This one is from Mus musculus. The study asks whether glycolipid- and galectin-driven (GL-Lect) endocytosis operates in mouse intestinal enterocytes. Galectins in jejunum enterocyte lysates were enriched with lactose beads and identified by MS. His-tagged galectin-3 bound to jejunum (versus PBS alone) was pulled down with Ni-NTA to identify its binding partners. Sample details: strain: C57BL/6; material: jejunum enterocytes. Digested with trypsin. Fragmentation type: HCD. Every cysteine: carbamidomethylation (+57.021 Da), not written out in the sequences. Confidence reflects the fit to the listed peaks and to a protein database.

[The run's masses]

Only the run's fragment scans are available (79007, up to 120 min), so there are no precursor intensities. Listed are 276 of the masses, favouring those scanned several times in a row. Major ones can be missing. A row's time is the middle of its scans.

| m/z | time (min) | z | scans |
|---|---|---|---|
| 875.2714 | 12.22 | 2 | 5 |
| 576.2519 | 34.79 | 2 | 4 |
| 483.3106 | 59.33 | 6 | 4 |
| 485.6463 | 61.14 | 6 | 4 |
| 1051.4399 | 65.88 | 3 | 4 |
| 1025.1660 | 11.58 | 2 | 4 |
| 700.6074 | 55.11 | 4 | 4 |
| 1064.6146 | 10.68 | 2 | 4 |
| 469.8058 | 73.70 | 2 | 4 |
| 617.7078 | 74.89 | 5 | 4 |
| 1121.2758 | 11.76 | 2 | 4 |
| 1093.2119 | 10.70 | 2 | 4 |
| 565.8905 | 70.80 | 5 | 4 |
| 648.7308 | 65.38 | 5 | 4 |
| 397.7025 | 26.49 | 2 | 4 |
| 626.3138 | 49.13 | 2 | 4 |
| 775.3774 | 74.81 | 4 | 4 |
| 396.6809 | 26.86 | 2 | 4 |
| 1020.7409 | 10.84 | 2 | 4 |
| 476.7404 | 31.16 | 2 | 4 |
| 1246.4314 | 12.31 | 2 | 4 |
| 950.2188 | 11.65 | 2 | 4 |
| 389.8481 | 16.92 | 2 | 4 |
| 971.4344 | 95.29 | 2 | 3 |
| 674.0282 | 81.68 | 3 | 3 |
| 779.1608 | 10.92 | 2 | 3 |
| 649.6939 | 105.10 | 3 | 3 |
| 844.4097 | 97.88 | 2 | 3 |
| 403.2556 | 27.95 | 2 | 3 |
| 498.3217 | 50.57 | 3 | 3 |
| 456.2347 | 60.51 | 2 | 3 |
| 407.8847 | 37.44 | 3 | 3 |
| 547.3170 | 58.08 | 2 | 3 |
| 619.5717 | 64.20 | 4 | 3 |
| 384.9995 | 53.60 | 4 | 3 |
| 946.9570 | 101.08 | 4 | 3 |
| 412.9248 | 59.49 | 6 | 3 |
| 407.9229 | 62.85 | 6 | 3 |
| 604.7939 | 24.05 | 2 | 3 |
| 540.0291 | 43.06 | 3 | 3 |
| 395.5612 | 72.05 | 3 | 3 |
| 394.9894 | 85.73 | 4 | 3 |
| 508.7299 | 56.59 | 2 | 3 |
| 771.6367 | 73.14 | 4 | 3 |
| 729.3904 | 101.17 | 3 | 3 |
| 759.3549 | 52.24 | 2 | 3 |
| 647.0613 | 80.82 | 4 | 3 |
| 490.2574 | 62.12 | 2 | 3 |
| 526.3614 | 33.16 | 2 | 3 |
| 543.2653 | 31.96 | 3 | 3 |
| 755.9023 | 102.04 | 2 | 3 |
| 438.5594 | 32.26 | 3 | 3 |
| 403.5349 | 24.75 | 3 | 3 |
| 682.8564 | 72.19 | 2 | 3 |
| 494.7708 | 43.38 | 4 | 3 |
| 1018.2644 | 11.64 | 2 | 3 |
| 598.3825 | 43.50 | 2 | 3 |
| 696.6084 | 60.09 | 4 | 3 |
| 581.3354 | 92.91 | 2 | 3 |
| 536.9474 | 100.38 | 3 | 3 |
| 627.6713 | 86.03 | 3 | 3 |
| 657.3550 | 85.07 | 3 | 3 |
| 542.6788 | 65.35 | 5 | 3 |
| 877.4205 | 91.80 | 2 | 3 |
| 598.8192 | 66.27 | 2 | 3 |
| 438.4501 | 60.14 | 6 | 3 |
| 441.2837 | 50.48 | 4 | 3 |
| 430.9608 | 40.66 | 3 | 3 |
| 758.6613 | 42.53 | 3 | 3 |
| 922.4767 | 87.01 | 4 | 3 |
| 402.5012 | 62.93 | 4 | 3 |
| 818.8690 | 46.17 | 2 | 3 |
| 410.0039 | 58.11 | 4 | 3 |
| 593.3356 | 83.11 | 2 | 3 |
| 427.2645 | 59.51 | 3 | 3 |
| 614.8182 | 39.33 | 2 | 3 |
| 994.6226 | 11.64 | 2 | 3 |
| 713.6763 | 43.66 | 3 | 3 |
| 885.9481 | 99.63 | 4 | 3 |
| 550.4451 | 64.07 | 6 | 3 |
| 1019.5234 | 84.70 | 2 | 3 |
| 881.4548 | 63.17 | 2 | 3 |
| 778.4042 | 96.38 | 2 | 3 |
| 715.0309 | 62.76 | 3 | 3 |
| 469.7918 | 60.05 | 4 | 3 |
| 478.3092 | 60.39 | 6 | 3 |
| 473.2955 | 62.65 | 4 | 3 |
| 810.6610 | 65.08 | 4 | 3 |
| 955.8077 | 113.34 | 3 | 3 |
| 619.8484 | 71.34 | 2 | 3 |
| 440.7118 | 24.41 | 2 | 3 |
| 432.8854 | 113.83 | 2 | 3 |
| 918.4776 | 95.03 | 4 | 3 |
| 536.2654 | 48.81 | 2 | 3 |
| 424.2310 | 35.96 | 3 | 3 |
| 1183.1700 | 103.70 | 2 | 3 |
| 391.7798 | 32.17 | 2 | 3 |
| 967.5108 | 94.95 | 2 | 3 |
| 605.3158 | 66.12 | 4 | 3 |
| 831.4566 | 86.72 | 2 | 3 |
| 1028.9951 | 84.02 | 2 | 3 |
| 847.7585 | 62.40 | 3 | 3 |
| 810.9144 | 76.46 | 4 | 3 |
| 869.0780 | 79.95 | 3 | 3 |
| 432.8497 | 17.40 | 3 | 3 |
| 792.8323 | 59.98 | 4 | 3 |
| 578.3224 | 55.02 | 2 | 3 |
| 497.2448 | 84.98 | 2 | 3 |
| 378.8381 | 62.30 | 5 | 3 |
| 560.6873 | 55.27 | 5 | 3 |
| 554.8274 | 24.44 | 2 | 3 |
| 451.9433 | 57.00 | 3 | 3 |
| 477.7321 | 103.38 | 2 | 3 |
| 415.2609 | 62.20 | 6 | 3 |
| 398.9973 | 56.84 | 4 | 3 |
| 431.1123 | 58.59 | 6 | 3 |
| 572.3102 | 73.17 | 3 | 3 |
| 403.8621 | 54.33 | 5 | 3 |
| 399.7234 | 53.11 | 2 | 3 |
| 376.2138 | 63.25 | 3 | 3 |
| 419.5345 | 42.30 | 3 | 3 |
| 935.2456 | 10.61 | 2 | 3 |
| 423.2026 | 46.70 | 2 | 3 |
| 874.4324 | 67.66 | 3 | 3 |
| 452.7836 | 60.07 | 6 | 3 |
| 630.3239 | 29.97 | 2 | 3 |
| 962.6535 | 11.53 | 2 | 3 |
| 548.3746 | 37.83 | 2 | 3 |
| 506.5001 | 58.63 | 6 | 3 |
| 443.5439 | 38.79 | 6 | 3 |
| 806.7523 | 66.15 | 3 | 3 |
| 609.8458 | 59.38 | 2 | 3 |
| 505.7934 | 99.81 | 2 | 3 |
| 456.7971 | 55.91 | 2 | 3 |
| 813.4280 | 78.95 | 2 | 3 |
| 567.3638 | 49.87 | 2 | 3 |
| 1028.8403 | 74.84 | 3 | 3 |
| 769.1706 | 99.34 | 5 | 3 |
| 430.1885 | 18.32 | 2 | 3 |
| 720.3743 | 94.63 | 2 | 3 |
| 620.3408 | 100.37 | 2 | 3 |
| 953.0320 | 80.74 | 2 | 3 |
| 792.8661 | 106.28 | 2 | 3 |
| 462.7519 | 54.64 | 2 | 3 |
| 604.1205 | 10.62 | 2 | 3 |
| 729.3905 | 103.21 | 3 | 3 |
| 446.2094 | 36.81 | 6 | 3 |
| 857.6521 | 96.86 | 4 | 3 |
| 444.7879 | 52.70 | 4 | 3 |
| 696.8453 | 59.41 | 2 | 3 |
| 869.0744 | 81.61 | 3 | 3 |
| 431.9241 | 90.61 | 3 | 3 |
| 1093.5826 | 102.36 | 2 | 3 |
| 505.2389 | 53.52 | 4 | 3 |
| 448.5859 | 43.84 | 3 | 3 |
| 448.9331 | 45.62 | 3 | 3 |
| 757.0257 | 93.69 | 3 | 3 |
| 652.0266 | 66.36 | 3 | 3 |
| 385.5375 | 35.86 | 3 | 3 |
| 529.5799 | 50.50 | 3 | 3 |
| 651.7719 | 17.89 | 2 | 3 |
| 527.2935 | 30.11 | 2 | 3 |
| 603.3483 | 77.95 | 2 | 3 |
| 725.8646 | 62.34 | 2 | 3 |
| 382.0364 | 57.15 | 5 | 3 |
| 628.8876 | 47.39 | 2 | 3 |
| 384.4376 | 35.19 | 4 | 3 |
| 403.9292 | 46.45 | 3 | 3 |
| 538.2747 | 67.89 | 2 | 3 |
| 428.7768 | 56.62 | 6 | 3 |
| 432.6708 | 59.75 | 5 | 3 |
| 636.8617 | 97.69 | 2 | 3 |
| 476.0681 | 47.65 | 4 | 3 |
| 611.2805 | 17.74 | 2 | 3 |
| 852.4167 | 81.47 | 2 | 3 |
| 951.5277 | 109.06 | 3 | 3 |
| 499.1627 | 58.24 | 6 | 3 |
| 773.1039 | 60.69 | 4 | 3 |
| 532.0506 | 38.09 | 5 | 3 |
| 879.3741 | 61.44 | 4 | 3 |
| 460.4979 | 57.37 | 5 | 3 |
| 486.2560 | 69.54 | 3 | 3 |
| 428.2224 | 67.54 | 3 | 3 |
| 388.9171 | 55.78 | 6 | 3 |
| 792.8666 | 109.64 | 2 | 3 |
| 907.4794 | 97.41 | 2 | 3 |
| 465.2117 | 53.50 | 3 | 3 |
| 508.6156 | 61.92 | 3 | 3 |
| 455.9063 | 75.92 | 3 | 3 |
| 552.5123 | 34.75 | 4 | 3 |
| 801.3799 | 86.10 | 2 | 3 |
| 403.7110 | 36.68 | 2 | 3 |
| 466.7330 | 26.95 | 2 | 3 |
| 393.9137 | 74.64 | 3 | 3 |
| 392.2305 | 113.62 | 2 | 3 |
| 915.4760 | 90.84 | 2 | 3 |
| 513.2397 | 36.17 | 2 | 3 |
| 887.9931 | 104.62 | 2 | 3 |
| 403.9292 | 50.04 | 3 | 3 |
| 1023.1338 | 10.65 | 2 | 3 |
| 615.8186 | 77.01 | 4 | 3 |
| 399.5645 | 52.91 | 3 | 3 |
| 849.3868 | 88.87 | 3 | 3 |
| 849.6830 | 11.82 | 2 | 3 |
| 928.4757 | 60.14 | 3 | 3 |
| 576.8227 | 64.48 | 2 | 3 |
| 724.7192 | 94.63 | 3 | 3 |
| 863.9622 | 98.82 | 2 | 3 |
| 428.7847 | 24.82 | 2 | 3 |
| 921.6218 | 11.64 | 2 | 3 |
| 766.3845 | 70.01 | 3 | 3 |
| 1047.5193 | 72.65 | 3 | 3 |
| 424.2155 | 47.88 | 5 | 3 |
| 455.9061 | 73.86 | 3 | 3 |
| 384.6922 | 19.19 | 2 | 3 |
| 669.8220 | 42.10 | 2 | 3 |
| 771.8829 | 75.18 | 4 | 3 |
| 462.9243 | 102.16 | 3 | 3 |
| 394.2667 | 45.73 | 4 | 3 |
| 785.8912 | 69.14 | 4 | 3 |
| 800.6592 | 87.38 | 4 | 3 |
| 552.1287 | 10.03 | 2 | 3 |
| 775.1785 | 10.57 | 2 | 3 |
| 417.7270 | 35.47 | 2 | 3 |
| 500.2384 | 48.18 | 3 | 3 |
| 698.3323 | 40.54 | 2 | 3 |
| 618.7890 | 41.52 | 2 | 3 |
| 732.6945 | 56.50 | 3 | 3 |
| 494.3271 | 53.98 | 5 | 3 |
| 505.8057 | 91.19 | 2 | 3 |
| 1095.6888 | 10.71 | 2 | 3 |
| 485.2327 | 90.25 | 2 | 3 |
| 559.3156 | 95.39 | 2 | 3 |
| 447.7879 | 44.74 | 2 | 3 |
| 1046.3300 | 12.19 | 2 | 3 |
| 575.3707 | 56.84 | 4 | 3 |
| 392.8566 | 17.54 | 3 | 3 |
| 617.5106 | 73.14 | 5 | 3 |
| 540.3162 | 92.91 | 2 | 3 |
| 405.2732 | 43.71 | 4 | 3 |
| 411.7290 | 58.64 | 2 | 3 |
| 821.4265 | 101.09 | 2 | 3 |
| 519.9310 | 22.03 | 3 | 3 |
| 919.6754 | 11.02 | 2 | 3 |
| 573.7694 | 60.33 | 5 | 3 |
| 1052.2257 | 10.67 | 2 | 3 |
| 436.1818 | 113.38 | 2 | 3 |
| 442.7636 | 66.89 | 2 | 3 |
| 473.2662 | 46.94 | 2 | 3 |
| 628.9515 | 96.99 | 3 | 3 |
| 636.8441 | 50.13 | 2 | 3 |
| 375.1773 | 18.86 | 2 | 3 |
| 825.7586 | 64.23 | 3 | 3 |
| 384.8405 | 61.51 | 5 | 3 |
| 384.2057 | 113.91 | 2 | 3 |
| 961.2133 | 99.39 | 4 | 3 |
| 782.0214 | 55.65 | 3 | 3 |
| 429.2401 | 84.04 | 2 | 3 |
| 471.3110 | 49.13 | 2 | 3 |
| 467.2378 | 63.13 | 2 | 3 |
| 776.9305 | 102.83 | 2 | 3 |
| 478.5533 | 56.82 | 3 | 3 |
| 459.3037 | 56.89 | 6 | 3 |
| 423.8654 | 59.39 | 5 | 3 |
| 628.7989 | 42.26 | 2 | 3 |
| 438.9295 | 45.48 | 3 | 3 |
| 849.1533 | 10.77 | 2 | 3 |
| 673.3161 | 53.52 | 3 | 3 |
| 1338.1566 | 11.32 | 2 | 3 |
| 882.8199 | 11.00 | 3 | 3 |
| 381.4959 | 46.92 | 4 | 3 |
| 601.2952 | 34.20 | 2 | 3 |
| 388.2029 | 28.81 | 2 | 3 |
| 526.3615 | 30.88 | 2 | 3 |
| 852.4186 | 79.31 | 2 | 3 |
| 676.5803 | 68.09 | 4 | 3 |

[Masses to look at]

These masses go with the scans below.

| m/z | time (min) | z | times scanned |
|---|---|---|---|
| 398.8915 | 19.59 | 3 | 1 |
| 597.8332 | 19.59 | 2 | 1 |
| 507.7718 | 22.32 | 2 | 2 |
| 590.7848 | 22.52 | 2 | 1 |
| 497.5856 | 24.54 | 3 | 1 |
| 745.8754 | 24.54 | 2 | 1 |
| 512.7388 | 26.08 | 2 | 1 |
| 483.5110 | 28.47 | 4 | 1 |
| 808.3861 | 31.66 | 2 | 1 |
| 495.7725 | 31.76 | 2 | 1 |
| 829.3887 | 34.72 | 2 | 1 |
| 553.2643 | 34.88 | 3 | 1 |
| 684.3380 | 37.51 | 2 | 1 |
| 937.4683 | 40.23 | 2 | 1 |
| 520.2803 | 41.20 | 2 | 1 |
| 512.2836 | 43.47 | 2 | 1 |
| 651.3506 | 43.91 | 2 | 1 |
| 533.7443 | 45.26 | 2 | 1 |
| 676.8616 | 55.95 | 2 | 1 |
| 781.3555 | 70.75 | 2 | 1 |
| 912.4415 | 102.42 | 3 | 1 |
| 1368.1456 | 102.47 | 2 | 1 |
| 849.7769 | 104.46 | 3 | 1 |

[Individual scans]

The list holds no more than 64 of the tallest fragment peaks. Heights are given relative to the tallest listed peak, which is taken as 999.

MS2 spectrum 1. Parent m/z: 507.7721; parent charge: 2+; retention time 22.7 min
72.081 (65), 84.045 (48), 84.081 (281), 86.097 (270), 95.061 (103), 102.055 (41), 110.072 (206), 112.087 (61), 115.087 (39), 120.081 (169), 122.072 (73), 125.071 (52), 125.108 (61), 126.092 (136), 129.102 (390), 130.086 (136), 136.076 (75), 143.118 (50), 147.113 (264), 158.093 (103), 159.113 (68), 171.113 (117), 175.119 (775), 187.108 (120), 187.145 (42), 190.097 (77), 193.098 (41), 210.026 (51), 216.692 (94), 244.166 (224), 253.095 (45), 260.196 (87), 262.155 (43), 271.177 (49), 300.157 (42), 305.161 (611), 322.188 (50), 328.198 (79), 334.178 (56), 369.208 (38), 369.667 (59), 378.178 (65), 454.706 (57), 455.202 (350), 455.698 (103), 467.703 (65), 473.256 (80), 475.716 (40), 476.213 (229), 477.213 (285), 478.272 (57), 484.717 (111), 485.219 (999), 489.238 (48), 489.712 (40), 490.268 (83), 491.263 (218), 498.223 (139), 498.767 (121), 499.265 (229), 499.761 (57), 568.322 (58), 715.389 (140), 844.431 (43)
Peaks accounted for:
* 147.113 = y1
* 260.196 = y2
* 568.322 = y6
* 715.389 = y7
* 844.431 = y8
* 171.113 = b1
* 300.157 = b2
* 378.178 = b7++
* 129.102 = y1-H2O
* 130.086 = y1-NH3
* 369.667 = b7-NH3++
* 143.118 = a1
* 498.767 = parent-H2O++
* 499.265 = parent-NH3++
* 84.045 = Imm-E-H2O
* 84.081 = Imm-K-NH3
* 86.097 = Imm-L/I
* 102.055 = Imm-E
* 110.072 = Imm-H
* 120.081 = Imm-F
Candidate: (ac)-KEFGGGHIK, tentative, 55% or K(ac)EFGGGHIK, speculative, 10%
The peaks do not settle the modification site.

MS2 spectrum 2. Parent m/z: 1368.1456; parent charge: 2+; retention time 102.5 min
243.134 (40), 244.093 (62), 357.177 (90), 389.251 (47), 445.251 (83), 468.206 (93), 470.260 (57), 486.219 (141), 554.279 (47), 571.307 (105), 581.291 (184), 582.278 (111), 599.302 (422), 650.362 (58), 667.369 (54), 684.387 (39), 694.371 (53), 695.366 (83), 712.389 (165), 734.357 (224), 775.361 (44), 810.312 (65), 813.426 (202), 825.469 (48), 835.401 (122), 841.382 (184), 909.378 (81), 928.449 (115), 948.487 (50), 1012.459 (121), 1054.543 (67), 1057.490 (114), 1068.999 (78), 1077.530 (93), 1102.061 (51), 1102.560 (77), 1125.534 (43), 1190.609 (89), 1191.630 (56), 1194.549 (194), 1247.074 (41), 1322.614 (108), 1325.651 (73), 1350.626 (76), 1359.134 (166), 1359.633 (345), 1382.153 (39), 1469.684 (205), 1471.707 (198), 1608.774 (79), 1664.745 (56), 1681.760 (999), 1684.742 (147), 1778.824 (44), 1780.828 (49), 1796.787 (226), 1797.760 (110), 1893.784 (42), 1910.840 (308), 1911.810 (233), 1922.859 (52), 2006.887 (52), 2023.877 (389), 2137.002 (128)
Peaks accounted for:
* 389.251 = y3
* 650.362 = y5
* 813.426 = y6
* 928.449 = y7
* 1057.490 = y8
* 1194.549 = y9
* 1322.614 = y10
* 1469.684 = y11
* 1681.760 = y13
* 841.382 = y13++
* 1796.787 = y14
* 1910.840 = y15
* 1012.459 = y16++
* 2137.002 = y17
* 1068.999 = y17++
* 1125.534 = y18++
* 1247.074 = y20++
* 243.134 = b2
* 486.219 = b4
* 599.302 = b5
* 712.389 = b6
* 825.469 = b7
* 1054.543 = b9
* 1922.859 = b16
* 1664.745 = y13-NH3
* 1893.784 = y15-NH3
* 2006.887 = y16-NH3
* 468.206 = b4-H2O
* 581.291 = b5-H2O
* 582.278 = b5-NH3
* 694.371 = b6-H2O
* 695.366 = b6-NH3
* 571.307 = a5
* 684.387 = a6
* 1359.134 = parent-H2O++
* 1359.633 = parent-NH3++
* 244.093 = internal EN
* 357.177 = internal IEN
* 470.260 = internal IENL
Candidate: EIENLILNDPDFQHEDYNFLTR, firm, 99%

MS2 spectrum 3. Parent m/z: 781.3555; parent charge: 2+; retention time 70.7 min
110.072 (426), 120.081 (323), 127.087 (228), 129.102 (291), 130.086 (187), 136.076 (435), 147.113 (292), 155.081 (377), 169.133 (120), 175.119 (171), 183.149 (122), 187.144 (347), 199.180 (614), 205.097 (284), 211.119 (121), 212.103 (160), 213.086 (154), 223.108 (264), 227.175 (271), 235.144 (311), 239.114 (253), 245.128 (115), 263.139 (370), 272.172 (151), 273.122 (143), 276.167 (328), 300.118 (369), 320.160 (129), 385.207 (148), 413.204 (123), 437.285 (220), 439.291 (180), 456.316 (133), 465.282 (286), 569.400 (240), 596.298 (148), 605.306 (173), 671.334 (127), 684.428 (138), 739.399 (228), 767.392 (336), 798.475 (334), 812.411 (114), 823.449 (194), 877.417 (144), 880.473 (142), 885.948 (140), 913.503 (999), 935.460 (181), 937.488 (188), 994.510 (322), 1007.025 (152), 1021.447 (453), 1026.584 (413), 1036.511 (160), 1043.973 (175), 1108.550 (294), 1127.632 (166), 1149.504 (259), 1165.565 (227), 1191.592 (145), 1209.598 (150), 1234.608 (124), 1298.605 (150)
Peaks accounted for:
* 175.119 = y1
* 1021.447 = y8
* 1149.504 = y9
* 300.118 = b3
* 413.204 = b4
* 273.122 = y2-NH3
* 385.207 = a4
Candidate: SPDLQGSWQWSDR, good, 90%

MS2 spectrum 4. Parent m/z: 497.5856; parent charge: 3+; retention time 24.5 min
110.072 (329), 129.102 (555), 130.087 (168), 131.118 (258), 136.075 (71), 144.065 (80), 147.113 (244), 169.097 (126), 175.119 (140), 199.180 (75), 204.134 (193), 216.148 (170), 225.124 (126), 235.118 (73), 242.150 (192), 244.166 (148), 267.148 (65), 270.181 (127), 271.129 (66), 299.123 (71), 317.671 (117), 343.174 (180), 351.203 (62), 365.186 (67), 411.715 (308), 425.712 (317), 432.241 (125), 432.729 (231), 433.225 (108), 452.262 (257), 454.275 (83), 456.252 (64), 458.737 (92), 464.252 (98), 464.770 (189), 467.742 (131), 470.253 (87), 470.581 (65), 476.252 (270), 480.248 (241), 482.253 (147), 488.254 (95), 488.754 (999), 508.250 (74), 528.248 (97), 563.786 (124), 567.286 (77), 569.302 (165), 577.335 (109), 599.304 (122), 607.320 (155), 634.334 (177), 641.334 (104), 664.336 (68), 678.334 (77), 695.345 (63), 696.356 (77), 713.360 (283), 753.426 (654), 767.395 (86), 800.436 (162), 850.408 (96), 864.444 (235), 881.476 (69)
Peaks accounted for:
* 147.113 = y1
* 365.186 = y3
* 528.248 = y4
* 641.334 = y5
* 454.275 = b4
* 569.302 = b5
* 713.360 = b7
* 850.408 = b8
* 425.712 = b8++
* 482.253 = b9++
* 563.786 = b10++
* 599.304 = b11++
* 129.102 = y1-H2O
* 130.087 = y1-NH3
* 464.252 = y4-CH4SO
* 577.335 = y5-CH4SO
* 695.345 = b7-H2O
* 476.252 = parent-CH4SO+++
* 110.072 = Imm-H
* 136.075 = Imm-Y
Candidate: VTRPDSGHLYAM(ox)K, firm, 99%

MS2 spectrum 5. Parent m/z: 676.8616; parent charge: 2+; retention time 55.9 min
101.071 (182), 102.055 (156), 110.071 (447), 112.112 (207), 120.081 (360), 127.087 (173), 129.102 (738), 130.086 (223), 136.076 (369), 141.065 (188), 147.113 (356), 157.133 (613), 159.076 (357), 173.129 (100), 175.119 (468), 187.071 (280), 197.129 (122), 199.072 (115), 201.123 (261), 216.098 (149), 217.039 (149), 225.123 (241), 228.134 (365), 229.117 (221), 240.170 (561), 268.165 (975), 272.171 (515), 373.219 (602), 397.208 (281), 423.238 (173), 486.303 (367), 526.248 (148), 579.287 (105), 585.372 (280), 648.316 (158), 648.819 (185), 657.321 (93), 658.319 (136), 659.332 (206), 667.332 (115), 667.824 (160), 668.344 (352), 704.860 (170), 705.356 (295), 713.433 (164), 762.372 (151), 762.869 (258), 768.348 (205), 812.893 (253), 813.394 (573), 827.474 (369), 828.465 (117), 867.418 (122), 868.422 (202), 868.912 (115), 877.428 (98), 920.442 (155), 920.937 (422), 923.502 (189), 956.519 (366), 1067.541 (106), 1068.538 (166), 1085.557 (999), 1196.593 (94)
Peaks accounted for:
* 175.119 = y1
* 272.171 = y2
* 373.219 = y3
* 486.303 = y4
* 585.372 = y5
* 713.433 = y6
* 827.474 = y7
* 956.519 = y8
* 1085.557 = y9
* 268.165 = b2
* 397.208 = b3
* 526.248 = b4
* 768.348 = b6
* 867.418 = b7
* 1067.541 = y9-H2O
* 1068.538 = y9-NH3
* 1196.593 = y10-NH3
* 112.112 = a1
* 240.170 = a2
* 668.344 = parent-NH3++
* 228.134 = internal QV
* 101.071 = Imm-Q
* 102.055 = Imm-E
Candidate: (+26)-LQEENQVITPR, good, 90%

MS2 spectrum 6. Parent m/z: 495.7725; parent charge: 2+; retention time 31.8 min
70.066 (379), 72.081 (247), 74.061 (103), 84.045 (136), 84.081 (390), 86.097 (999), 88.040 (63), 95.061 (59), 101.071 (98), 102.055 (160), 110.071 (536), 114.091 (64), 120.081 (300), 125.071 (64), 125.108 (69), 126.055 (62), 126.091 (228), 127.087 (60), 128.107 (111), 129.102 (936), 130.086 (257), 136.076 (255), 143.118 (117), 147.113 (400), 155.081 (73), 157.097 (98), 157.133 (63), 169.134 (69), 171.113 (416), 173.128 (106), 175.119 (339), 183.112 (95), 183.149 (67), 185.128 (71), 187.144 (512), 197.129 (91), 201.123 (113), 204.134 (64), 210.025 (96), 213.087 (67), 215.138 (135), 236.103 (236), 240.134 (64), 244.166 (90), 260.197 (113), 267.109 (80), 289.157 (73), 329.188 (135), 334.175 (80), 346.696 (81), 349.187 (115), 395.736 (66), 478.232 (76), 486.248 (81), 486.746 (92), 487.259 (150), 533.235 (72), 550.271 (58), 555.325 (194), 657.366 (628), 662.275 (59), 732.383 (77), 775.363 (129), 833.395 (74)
Peaks accounted for:
* 175.119 = y1
* 657.366 = y6
* 329.188 = y6++
* 171.113 = b1
* 334.175 = b2
* 143.118 = a1
* 487.259 = parent-NH3++
* 70.066 = Imm-P
* 84.081 = Imm-K-NH3
* 86.097 = Imm-L/I
* 136.076 = Imm-Y
Candidate: (ac)-KYPSLANR, speculative, 35%

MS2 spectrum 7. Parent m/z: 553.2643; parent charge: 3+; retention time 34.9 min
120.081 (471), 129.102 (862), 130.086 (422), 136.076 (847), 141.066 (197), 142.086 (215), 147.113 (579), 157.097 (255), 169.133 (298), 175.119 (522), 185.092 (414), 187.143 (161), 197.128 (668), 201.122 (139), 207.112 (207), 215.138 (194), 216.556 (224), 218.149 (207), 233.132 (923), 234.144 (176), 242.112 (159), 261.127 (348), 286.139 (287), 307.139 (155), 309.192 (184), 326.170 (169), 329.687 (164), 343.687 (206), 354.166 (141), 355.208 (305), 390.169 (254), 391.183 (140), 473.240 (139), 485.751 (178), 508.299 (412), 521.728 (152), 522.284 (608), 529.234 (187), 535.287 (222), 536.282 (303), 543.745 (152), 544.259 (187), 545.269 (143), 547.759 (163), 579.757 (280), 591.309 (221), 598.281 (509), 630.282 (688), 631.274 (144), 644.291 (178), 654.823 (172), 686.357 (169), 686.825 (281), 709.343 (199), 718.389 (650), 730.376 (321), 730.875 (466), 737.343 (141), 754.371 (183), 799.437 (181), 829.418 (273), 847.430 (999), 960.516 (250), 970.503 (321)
Peaks accounted for:
* 175.119 = y1
* 644.291 = y5
* 391.183 = y6++
* 529.234 = y8++
* 579.757 = y9++
* 630.282 = y10++
* 686.825 = y11++
* 737.343 = y12++
* 185.092 = b2
* 286.139 = b3
* 547.759 = y9-CH4SO++
* 598.281 = y10-CH4SO++
* 654.823 = y11-CH4SO++
* 730.376 = b7-H2O
* 157.097 = a2
* 120.081 = Imm-F
Candidate: (+26)-TGTITTFEHAHNM(ox)R, fair, 80%

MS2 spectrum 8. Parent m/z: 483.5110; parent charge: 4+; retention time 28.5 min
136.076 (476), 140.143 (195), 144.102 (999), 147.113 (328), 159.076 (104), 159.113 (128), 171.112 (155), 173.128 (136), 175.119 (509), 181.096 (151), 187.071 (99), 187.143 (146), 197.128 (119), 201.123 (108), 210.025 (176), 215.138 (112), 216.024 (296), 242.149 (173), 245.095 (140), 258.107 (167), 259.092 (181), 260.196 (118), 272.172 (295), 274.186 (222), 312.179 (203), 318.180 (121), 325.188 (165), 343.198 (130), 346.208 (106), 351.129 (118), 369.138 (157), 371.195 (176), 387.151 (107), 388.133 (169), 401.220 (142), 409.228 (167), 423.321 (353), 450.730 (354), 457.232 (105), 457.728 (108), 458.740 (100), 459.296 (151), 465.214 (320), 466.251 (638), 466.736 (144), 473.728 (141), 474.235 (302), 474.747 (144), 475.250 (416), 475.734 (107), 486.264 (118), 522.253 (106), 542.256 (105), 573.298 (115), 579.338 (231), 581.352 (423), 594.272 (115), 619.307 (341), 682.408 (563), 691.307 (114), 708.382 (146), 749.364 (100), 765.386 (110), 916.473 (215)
Peaks accounted for:
* 147.113 = y1
* 346.208 = y3
* 459.296 = y4
* 916.473 = y9
* 458.740 = y9++
* 409.228 = b7++
* 136.076 = Imm-Y
Candidate: KSPVYKNPTPGSSELAQK, good, 90%

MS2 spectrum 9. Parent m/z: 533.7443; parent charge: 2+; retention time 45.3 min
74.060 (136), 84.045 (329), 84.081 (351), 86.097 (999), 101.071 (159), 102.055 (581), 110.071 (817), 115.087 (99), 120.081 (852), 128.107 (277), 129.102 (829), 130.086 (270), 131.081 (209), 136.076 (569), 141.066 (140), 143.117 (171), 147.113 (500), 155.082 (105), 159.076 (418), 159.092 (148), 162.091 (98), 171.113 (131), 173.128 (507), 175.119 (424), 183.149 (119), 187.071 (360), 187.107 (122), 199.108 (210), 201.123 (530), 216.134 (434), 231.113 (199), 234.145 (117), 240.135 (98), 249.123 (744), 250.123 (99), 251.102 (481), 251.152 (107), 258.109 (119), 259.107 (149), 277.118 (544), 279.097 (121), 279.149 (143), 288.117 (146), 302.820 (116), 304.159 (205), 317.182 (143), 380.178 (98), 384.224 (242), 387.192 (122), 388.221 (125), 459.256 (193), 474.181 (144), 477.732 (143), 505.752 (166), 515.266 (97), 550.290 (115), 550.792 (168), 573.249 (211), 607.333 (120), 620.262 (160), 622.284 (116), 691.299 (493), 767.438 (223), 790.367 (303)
Peaks accounted for:
* 175.119 = y1
* 304.159 = y2
* 620.262 = y5
* 691.299 = y6
* 790.367 = y7
* 277.118 = b2
* 259.107 = b2-H2O
* 102.055 = a1
* 249.123 = a2
* 84.045 = Imm-E-H2O
* 120.081 = Imm-F
Candidate: (ac)-SFVASNDER, fair, 80%

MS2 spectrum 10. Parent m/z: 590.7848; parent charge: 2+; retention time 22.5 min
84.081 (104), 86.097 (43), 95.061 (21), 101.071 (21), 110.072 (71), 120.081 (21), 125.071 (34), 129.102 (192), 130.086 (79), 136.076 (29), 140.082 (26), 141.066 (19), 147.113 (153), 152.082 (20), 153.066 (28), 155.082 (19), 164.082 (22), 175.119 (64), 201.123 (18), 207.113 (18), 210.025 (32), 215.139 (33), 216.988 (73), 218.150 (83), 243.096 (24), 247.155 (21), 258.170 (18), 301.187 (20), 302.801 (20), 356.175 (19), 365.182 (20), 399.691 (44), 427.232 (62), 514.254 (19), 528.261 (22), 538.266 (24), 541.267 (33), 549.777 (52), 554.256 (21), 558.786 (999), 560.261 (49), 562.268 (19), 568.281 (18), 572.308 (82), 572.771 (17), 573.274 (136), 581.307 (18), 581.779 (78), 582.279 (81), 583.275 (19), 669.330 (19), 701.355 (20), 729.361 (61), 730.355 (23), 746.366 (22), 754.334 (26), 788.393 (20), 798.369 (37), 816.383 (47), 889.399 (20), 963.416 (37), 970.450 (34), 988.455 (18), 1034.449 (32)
Peaks accounted for:
* 147.113 = y1
* 218.150 = y2
* 365.182 = y3
* 754.334 = y8
* 427.232 = b3
* 514.254 = b4
* 729.361 = b7
* 816.383 = b8
* 963.416 = b9
* 1034.449 = b10
* 129.102 = y1-H2O
* 130.086 = y1-NH3
* 201.123 = y2-NH3
* 301.187 = y3-CH4SO
* 554.256 = b5-NH3
* 356.175 = b7-H2O++
* 798.369 = b8-H2O
* 399.691 = b8-H2O++
* 970.450 = b10-CH4SO
* 701.355 = a7
* 788.393 = a8
* 558.786 = parent-CH4SO++
* 581.779 = parent-H2O++
* 582.279 = parent-NH3++
* 84.081 = Imm-K-NH3
* 86.097 = Imm-L/I
Candidate: (ac)-RLDSGSASM(ox)AK, fair, 75%

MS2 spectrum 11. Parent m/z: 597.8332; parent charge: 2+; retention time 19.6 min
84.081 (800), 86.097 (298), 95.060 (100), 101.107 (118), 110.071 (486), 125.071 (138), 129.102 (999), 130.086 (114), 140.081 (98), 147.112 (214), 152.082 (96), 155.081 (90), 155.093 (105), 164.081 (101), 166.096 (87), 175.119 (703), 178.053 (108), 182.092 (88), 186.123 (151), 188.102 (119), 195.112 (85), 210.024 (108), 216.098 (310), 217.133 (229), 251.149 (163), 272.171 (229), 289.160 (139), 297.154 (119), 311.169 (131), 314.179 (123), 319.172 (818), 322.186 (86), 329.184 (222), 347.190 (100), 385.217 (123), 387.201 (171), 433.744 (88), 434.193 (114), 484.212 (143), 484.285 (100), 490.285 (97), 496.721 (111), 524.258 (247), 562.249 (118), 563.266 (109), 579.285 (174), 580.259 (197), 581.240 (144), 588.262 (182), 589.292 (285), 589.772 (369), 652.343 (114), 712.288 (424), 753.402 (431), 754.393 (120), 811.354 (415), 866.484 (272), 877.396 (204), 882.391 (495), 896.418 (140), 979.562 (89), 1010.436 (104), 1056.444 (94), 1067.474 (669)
Peaks accounted for:
* 175.119 = y1
* 387.201 = y3
* 524.258 = y4
* 652.343 = y5
* 753.402 = y6
* 866.484 = y7
* 433.744 = y7++
* 979.562 = y8
* 490.285 = y8++
* 216.098 = b2
* 329.184 = b3
* 311.169 = b3-H2O
* 188.102 = a2
* 84.081 = Imm-K-NH3
* 86.097 = Imm-L/I
* 101.107 = Imm-K
* 110.071 = Imm-H
Candidate: NTLITKHPDR, firm, 99%
Looks chimeric with: KGQAVDYDGSR/2 at m/z 598.29, with b2 186.123, y3 319.172, b4 385.217, b5 484.285, y6 712.288, y7 811.354, y8 882.391, y10 1067.474

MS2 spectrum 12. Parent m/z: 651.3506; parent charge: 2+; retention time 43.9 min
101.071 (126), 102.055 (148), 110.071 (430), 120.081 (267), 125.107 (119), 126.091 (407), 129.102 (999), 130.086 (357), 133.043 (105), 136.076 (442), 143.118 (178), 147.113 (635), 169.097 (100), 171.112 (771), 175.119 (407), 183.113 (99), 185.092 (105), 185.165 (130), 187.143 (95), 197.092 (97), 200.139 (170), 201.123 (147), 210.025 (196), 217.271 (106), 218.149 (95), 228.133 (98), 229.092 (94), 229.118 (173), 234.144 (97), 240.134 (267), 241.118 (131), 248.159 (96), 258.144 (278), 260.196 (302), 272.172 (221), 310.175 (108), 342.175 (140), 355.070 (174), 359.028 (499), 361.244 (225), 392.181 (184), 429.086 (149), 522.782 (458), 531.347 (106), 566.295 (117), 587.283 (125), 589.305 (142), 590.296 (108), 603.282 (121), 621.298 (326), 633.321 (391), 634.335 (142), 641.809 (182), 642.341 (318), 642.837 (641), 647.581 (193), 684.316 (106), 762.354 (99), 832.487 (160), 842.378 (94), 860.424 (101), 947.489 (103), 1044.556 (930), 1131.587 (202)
Peaks accounted for:
* 147.113 = y1
* 260.196 = y2
* 361.244 = y3
* 531.347 = y5
* 1044.556 = y10
* 522.782 = y10++
* 1131.587 = y11
* 566.295 = y11++
* 171.112 = b1
* 258.144 = b2
* 129.102 = y1-H2O
* 130.086 = y1-NH3
* 240.134 = b2-H2O
* 241.118 = b2-NH3
* 143.118 = a1
* 642.341 = parent-H2O++
* 642.837 = parent-NH3++
* 183.113 = internal VT-H2O
* 185.092 = internal SP
* 201.123 = internal VT
Candidate: (ac)-KSPDSDVAVTLK, good, 90%

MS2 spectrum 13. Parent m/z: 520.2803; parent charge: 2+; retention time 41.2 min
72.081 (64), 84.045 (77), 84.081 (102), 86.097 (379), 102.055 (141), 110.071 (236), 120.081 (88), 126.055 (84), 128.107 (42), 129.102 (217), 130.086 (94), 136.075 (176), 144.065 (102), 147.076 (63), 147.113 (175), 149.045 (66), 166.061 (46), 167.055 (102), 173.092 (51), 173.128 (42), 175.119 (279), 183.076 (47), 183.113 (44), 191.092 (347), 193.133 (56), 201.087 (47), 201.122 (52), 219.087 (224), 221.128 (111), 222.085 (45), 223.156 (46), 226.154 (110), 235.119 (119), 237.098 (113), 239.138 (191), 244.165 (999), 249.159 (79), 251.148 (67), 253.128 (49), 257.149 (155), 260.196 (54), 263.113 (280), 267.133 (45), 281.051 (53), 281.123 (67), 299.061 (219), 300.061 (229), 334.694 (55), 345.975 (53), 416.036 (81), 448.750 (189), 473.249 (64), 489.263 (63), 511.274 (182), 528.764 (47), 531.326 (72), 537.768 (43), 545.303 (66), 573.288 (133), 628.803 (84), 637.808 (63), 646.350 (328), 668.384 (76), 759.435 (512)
Peaks accounted for:
* 175.119 = y1
* 545.303 = y4
* 646.350 = y5
* 759.435 = y6
* 448.750 = y7++
* 144.065 = b1
* 281.123 = b2
* 263.113 = b2-H2O
* 253.128 = a2
* 511.274 = parent-H2O++
* 84.045 = Imm-E-H2O
* 86.097 = Imm-L/I
* 102.055 = Imm-E
* 110.071 = Imm-H
Candidate: (ac)-THLTELQR, good, 90%

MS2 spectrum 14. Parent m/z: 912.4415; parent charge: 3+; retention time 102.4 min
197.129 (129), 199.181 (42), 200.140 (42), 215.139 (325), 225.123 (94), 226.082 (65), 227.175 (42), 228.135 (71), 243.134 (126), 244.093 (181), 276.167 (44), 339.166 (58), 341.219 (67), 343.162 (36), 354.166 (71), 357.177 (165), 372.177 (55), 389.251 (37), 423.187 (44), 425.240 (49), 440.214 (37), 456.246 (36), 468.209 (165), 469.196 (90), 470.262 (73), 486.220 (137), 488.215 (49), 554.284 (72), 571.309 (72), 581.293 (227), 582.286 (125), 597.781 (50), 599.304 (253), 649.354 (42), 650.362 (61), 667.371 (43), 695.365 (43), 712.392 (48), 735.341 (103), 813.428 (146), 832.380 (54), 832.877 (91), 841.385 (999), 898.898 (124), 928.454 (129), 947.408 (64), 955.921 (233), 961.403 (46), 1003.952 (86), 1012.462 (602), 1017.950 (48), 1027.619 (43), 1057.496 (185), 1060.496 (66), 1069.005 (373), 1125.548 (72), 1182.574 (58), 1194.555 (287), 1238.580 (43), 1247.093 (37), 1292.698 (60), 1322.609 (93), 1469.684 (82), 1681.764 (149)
Same neutral mass as scan 2, at another charge and at about the same time. Recurring here: scan 2's y10, y11, y13, y13++, y16++, y17++, y18++ and y20++.
Peaks accounted for:
* 276.167 = y2
* 389.251 = y3
* 650.362 = y5
* 813.428 = y6
* 928.454 = y7
* 1057.496 = y8
* 1194.555 = y9
* 597.781 = y9++
* 1322.609 = y10
* 1469.684 = y11
* 735.341 = y11++
* 1681.764 = y13
* 841.385 = y13++
* 898.898 = y14++
* 955.921 = y15++
* 1012.462 = y16++
* 1069.005 = y17++
* 1125.548 = y18++
* 1182.574 = y19++
* 1247.093 = y20++
* 243.134 = b2
* 372.177 = b3
* 486.220 = b4
* 599.304 = b5
* 712.392 = b6
* 832.380 = y13-H2O++
* 832.877 = y13-NH3++
* 947.408 = y15-NH3++
* 1003.952 = y16-NH3++
* 1060.496 = y17-NH3++
* 1238.580 = y20-NH3++
* 225.123 = b2-H2O
* 354.166 = b3-H2O
* 468.209 = b4-H2O
* 469.196 = b4-NH3
* 581.293 = b5-H2O
* 695.365 = b6-NH3
* 215.139 = a2
* 571.309 = a5
* 199.181 = internal LI-CO
* 200.140 = internal NL-CO
* 226.082 = internal EN-H2O
* 227.175 = internal LI
* 228.135 = internal NL
* 244.093 = internal EN
* 339.166 = internal IEN-H2O
* 341.219 = internal NLI
* 343.162 = internal LND
* 357.177 = internal IEN
* 440.214 = internal LNDP
* 456.246 = internal ILND
* 470.262 = internal IENL
* 488.215 = internal PDFQ
Candidate: EIENLILNDPDFQHEDYNFLTR, good, 90%

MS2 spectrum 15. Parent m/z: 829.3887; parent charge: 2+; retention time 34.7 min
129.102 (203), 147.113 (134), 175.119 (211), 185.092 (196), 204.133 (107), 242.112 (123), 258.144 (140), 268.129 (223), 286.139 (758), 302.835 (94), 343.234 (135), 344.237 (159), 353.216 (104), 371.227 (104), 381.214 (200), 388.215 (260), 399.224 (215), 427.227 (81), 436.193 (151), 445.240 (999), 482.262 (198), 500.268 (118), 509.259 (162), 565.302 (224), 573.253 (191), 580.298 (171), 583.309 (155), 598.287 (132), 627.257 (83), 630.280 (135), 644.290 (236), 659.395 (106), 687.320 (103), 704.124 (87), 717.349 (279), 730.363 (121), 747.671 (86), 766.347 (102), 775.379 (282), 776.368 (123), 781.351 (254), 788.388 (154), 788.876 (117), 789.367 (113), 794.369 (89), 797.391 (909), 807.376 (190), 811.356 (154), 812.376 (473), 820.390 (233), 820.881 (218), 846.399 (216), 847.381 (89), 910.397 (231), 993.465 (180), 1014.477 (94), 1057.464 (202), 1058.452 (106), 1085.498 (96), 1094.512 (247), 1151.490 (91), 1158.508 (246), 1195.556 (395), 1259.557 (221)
Peaks accounted for:
* 175.119 = y1
* 436.193 = y3
* 573.253 = y4
* 644.290 = y5
* 781.351 = y6
* 910.397 = y7
* 1057.464 = y8
* 1158.508 = y9
* 1259.557 = y10
* 630.280 = y10++
* 185.092 = b2
* 286.139 = b3
* 399.224 = b4
* 500.268 = b5
* 1014.477 = b9
* 509.259 = y4-CH4SO
* 580.298 = y5-CH4SO
* 627.257 = y5-NH3
* 717.349 = y6-CH4SO
* 846.399 = y7-CH4SO
* 993.465 = y8-CH4SO
* 1094.512 = y9-CH4SO
* 1195.556 = y10-CH4SO
* 268.129 = b3-H2O
* 381.214 = b4-H2O
* 482.262 = b5-H2O
* 583.309 = b6-H2O
* 730.363 = b7-H2O
* 258.144 = a3
* 371.227 = a4
* 797.391 = parent-CH4SO++
* 820.390 = parent-H2O++
* 820.881 = parent-NH3++
Candidate: (+26)-TGTITTFEHAHNM(ox)R, good, 85%

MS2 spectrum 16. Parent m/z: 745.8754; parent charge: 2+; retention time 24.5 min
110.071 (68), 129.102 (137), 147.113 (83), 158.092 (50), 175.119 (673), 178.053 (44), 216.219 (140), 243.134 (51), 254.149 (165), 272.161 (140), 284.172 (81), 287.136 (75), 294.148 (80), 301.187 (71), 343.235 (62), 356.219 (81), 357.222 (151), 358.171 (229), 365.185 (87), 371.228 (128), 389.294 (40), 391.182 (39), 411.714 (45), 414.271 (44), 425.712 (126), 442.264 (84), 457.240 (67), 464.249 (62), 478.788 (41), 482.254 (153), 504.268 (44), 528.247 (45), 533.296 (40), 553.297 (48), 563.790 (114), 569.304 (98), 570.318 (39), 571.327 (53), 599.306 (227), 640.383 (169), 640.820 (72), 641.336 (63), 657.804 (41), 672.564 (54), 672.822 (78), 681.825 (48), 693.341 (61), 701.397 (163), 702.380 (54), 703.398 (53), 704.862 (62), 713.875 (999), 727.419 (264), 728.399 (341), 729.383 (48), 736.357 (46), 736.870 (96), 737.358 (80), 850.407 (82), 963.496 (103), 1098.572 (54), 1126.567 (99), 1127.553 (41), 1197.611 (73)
The same neutral mass as scan 4, at another charge and at about the same time. Shared peaks include that scan's b8++, b9++, b10++, b11++, y1, y3, y4 and y5.
Peaks accounted for:
* 147.113 = y1
* 294.148 = y2
* 365.185 = y3
* 528.247 = y4
* 641.336 = y5
* 357.222 = b3
* 569.304 = b5
* 850.407 = b8
* 425.712 = b8++
* 963.496 = b9
* 482.254 = b9++
* 1126.567 = b10
* 563.790 = b10++
* 1197.611 = b11
* 599.306 = b11++
* 672.822 = b12++
* 129.102 = y1-H2O
* 301.187 = y3-CH4SO
* 464.249 = y4-CH4SO
* 1098.572 = a10
* 713.875 = parent-CH4SO++
* 736.870 = parent-H2O++
* 737.358 = parent-NH3++
* 110.071 = Imm-H
Candidate: VTRPDSGHLYAM(ox)K, firm, 99%

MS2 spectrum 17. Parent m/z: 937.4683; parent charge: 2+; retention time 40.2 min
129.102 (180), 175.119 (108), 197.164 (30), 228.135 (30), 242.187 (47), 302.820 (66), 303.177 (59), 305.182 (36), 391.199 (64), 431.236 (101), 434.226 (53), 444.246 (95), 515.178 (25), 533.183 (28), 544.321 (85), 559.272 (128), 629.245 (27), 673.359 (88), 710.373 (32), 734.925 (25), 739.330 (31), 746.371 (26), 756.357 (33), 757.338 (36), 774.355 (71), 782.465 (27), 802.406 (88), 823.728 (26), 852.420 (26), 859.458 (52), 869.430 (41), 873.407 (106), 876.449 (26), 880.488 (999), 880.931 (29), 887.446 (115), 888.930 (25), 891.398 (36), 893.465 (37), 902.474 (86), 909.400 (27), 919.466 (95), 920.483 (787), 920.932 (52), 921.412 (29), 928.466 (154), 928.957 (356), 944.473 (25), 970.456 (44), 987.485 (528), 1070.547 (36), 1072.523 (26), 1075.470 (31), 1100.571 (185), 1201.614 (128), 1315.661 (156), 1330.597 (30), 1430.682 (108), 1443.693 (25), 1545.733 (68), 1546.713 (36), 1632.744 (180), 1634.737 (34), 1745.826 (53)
Peaks accounted for:
* 175.119 = y1
* 303.177 = y2
* 431.236 = y3
* 544.321 = y4
* 673.359 = y5
* 802.406 = y6
* 987.485 = y8
* 1100.571 = y9
* 1201.614 = y10
* 1315.661 = y11
* 1430.682 = y12
* 1632.744 = y14
* 1745.826 = y15
* 873.407 = y15++
* 242.187 = b2
* 444.246 = b4
* 559.272 = b5
* 774.355 = b7
* 887.446 = b8
* 944.473 = b9
* 1072.523 = b10
* 1330.597 = b12
* 1443.693 = b13
* 970.456 = y8-NH3
* 756.357 = b7-H2O
* 757.338 = b7-NH3
* 869.430 = b8-H2O
* 746.371 = a7
* 928.466 = parent-H2O++
* 928.957 = parent-NH3++
Candidate: KLSDDNTIGQEEIQQR, firm, 99%

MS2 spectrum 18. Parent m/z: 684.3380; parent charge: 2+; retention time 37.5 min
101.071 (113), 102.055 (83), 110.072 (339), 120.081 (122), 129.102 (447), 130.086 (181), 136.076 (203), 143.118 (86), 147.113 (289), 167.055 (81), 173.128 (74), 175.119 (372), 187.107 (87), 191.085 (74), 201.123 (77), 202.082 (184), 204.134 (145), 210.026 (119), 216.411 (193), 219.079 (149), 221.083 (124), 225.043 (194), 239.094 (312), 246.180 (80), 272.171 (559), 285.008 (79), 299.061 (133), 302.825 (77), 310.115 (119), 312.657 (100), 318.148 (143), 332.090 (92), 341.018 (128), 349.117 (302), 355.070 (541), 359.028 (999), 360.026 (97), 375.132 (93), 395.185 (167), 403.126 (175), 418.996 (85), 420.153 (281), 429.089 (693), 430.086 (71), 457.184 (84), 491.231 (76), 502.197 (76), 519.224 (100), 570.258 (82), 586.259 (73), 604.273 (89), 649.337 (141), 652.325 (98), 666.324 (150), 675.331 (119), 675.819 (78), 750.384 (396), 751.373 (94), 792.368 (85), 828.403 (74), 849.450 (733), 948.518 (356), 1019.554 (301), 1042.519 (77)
Peaks accounted for:
* 147.113 = y1
* 246.180 = y2
* 649.337 = y6
* 750.384 = y7
* 849.450 = y8
* 948.518 = y9
* 1019.554 = y10
* 202.082 = b2
* 349.117 = b3
* 420.153 = b4
* 519.224 = b5
* 129.102 = y1-H2O
* 130.086 = y1-NH3
* 332.090 = b3-NH3
* 403.126 = b4-NH3
* 502.197 = b5-NH3
* 491.231 = a5
* 675.331 = parent-H2O++
* 675.819 = parent-NH3++
* 318.148 = internal M(ox)AV
Candidate: SNM(ox)AVVTCGSVVK, firm, 99%

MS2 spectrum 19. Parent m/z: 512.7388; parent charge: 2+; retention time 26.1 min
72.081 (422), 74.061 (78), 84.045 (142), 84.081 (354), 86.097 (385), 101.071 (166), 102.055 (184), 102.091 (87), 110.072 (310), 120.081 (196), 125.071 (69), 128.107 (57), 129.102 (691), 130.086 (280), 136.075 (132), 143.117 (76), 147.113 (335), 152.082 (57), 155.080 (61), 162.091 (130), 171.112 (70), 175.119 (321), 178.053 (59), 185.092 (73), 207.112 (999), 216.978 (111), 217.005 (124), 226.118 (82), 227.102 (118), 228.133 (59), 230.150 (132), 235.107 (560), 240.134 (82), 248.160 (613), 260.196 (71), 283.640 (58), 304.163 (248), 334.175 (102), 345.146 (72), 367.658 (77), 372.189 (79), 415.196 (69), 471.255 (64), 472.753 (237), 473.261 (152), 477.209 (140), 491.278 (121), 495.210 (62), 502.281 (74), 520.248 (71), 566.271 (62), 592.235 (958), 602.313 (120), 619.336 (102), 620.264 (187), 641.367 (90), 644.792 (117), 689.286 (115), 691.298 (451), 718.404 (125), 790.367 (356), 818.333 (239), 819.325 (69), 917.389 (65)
Peaks accounted for:
* 175.119 = y1
* 304.163 = y2
* 620.264 = y5
* 691.298 = y6
* 790.367 = y7
* 235.107 = b2
* 334.175 = b3
* 207.112 = a2
* 372.189 = internal VASN
* 72.081 = Imm-V
* 84.045 = Imm-E-H2O
* 102.055 = Imm-E
* 120.081 = Imm-F
Candidate: SFVASNDER, firm, 98%

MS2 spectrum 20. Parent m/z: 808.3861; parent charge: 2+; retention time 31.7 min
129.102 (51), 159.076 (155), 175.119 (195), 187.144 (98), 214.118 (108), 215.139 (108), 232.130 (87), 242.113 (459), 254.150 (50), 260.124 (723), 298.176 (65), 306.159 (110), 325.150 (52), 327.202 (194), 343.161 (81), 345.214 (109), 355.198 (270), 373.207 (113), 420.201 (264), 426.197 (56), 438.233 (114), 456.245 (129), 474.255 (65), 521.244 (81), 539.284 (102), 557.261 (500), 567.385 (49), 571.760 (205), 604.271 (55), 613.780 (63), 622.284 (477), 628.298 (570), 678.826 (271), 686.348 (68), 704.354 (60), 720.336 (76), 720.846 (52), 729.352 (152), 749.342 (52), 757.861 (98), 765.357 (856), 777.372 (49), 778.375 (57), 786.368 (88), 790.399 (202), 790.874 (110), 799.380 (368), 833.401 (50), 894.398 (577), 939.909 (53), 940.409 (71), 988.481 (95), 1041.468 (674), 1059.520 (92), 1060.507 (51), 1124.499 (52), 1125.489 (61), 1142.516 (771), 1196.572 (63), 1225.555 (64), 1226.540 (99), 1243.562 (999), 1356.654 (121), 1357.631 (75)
Peaks accounted for:
* 175.119 = y1
* 306.159 = y2
* 420.201 = y3
* 557.261 = y4
* 628.298 = y5
* 765.357 = y6
* 894.398 = y7
* 1041.468 = y8
* 1142.516 = y9
* 571.760 = y9++
* 1243.562 = y10
* 622.284 = y10++
* 1356.654 = y11
* 678.826 = y11++
* 729.352 = y12++
* 757.861 = y13++
* 159.076 = b2
* 260.124 = b3
* 373.207 = b4
* 474.255 = b5
* 988.481 = b9
* 1196.572 = b11
* 1124.499 = y9-H2O
* 1125.489 = y9-NH3
* 1225.555 = y10-H2O
* 1226.540 = y10-NH3
* 749.342 = y13-NH3++
* 242.113 = b3-H2O
* 355.198 = b4-H2O
* 456.245 = b5-H2O
* 704.354 = b7-H2O
* 833.401 = b8-H2O
* 232.130 = a3
* 345.214 = a4
* 799.380 = parent-H2O++
* 187.144 = internal TI-CO
* 215.139 = internal TI
Candidate: TGTITTFEHAHNMR, firm, 99%

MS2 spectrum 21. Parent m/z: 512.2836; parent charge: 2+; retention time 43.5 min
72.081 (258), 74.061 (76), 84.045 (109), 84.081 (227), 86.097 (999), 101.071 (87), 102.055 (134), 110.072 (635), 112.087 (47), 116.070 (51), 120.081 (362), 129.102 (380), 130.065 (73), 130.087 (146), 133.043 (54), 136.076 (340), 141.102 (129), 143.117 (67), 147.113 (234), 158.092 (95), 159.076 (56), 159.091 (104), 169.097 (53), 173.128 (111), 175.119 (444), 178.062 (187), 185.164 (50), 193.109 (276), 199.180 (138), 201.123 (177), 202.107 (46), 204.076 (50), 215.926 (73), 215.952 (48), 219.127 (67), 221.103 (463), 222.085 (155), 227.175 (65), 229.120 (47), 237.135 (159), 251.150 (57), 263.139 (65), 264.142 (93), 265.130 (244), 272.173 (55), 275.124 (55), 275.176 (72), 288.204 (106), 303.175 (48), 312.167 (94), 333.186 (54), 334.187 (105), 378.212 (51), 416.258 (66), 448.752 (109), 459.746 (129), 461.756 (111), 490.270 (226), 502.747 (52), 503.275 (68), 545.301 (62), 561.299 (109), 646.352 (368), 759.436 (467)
Relative to scan 13, this peptide measures about 15.99 Da lighter. The peaks in common include scan 13's y1, y4, y5, y6 and y7++. Shifted by that mass: that scan's b2 to 265.130.
Peaks accounted for:
* 175.119 = y1
* 303.175 = y2
* 416.258 = y3
* 545.301 = y4
* 646.352 = y5
* 759.436 = y6
* 448.752 = y7++
* 265.130 = b2
* 378.212 = b3
* 158.092 = y1-NH3
* 237.135 = a2
* 503.275 = parent-H2O++
* 74.061 = Imm-T
* 84.045 = Imm-E-H2O
* 86.097 = Imm-L/I
* 101.071 = Imm-Q
* 102.055 = Imm-E
* 110.072 = Imm-H
* 112.087 = Imm-R-NH3
Candidate: (+26)-THLTELQR, fair, 80%

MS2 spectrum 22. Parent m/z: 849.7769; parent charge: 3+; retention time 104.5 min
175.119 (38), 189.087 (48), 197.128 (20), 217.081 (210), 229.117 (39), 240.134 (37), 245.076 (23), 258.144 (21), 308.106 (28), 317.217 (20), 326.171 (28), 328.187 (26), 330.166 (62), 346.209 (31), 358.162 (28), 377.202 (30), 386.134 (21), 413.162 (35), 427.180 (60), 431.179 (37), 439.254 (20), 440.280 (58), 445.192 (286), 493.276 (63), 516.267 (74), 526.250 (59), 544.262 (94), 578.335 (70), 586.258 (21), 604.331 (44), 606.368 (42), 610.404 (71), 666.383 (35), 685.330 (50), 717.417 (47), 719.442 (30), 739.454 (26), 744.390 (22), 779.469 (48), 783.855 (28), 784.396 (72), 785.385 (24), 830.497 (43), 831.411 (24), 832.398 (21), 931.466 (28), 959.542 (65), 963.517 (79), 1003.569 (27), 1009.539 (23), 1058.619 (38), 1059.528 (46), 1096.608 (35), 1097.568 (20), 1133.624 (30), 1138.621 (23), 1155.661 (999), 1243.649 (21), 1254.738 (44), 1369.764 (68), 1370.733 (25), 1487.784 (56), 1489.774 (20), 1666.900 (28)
Peaks accounted for:
* 175.119 = y1
* 610.404 = y5
* 739.454 = y6
* 1096.608 = y9
* 1243.649 = y10
* 1487.784 = y12
* 744.390 = y12++
* 586.258 = b5
* 685.330 = b6
* 784.396 = b7
* 931.466 = b8
* 1059.528 = b9
Candidate: HETFAVVFQPFFDEIEPPLKR picked at isotope +1, good, 90%

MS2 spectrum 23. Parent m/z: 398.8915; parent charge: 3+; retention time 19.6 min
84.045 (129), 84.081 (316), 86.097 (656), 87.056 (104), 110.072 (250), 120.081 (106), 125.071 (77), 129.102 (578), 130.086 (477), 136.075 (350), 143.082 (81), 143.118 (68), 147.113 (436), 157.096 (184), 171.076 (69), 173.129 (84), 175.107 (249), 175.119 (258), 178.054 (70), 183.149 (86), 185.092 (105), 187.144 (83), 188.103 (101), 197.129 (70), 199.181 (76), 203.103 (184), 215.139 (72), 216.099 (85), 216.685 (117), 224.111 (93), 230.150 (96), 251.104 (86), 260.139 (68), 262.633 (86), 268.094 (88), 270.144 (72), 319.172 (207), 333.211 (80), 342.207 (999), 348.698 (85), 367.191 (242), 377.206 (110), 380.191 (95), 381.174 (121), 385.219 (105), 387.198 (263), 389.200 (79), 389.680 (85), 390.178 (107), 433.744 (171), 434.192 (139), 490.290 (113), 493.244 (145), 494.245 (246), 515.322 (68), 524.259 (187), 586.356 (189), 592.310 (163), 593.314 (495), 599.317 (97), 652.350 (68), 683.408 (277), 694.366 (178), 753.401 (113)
The same neutral mass as scan 11, in a different charge state and at about the same time. Recurring here: that scan's b2, y1, y3, y4, y5, y6, y7++ and y8++.
Peaks accounted for:
* 175.119 = y1
* 387.198 = y3
* 524.259 = y4
* 262.633 = y4++
* 652.350 = y5
* 753.401 = y6
* 377.206 = y6++
* 433.744 = y7++
* 490.290 = y8++
* 216.099 = b2
* 87.056 = a1
* 188.103 = a2
* 84.081 = Imm-K-NH3
* 86.097 = Imm-L/I
* 110.072 = Imm-H
Candidate: NTLITKHPDR, firm, 99%

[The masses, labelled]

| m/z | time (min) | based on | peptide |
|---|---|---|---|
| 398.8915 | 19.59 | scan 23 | NTLITKHPDR |
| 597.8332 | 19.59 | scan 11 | NTLITKHPDR |
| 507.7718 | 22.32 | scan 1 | (ac)-KEFGGGHIK (uncertain) |
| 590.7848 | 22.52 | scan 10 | (ac)-RLDSGSASM(ox)AK (uncertain) |
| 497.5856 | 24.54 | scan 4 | VTRPDSGHLYAM(ox)K |
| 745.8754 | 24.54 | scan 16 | VTRPDSGHLYAM(ox)K |
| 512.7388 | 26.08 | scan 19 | SFVASNDER |
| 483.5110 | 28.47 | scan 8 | KSPVYKNPTPGSSELAQK |
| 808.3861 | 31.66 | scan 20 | TGTITTFEHAHNMR |
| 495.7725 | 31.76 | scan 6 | (ac)-KYPSLANR (only a guess) |
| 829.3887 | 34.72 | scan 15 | (+26)-TGTITTFEHAHNM(ox)R |
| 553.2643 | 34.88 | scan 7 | (+26)-TGTITTFEHAHNM(ox)R (uncertain) |
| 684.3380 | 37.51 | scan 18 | SNM(ox)AVVTCGSVVK |
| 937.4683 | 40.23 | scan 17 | KLSDDNTIGQEEIQQR |
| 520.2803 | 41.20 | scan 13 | (ac)-THLTELQR |
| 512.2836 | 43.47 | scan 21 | (+26)-THLTELQR (uncertain) |
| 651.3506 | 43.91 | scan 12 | (ac)-KSPDSDVAVTLK |
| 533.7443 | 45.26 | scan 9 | (ac)-SFVASNDER (uncertain) |
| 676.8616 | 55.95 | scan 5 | (+26)-LQEENQVITPR |
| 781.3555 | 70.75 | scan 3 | SPDLQGSWQWSDR |
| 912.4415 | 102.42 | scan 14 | EIENLILNDPDFQHEDYNFLTR |
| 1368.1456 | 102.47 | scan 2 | EIENLILNDPDFQHEDYNFLTR |
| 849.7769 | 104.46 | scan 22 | HETFAVVFQPFFDEIEPPLKR picked at isotope +1 |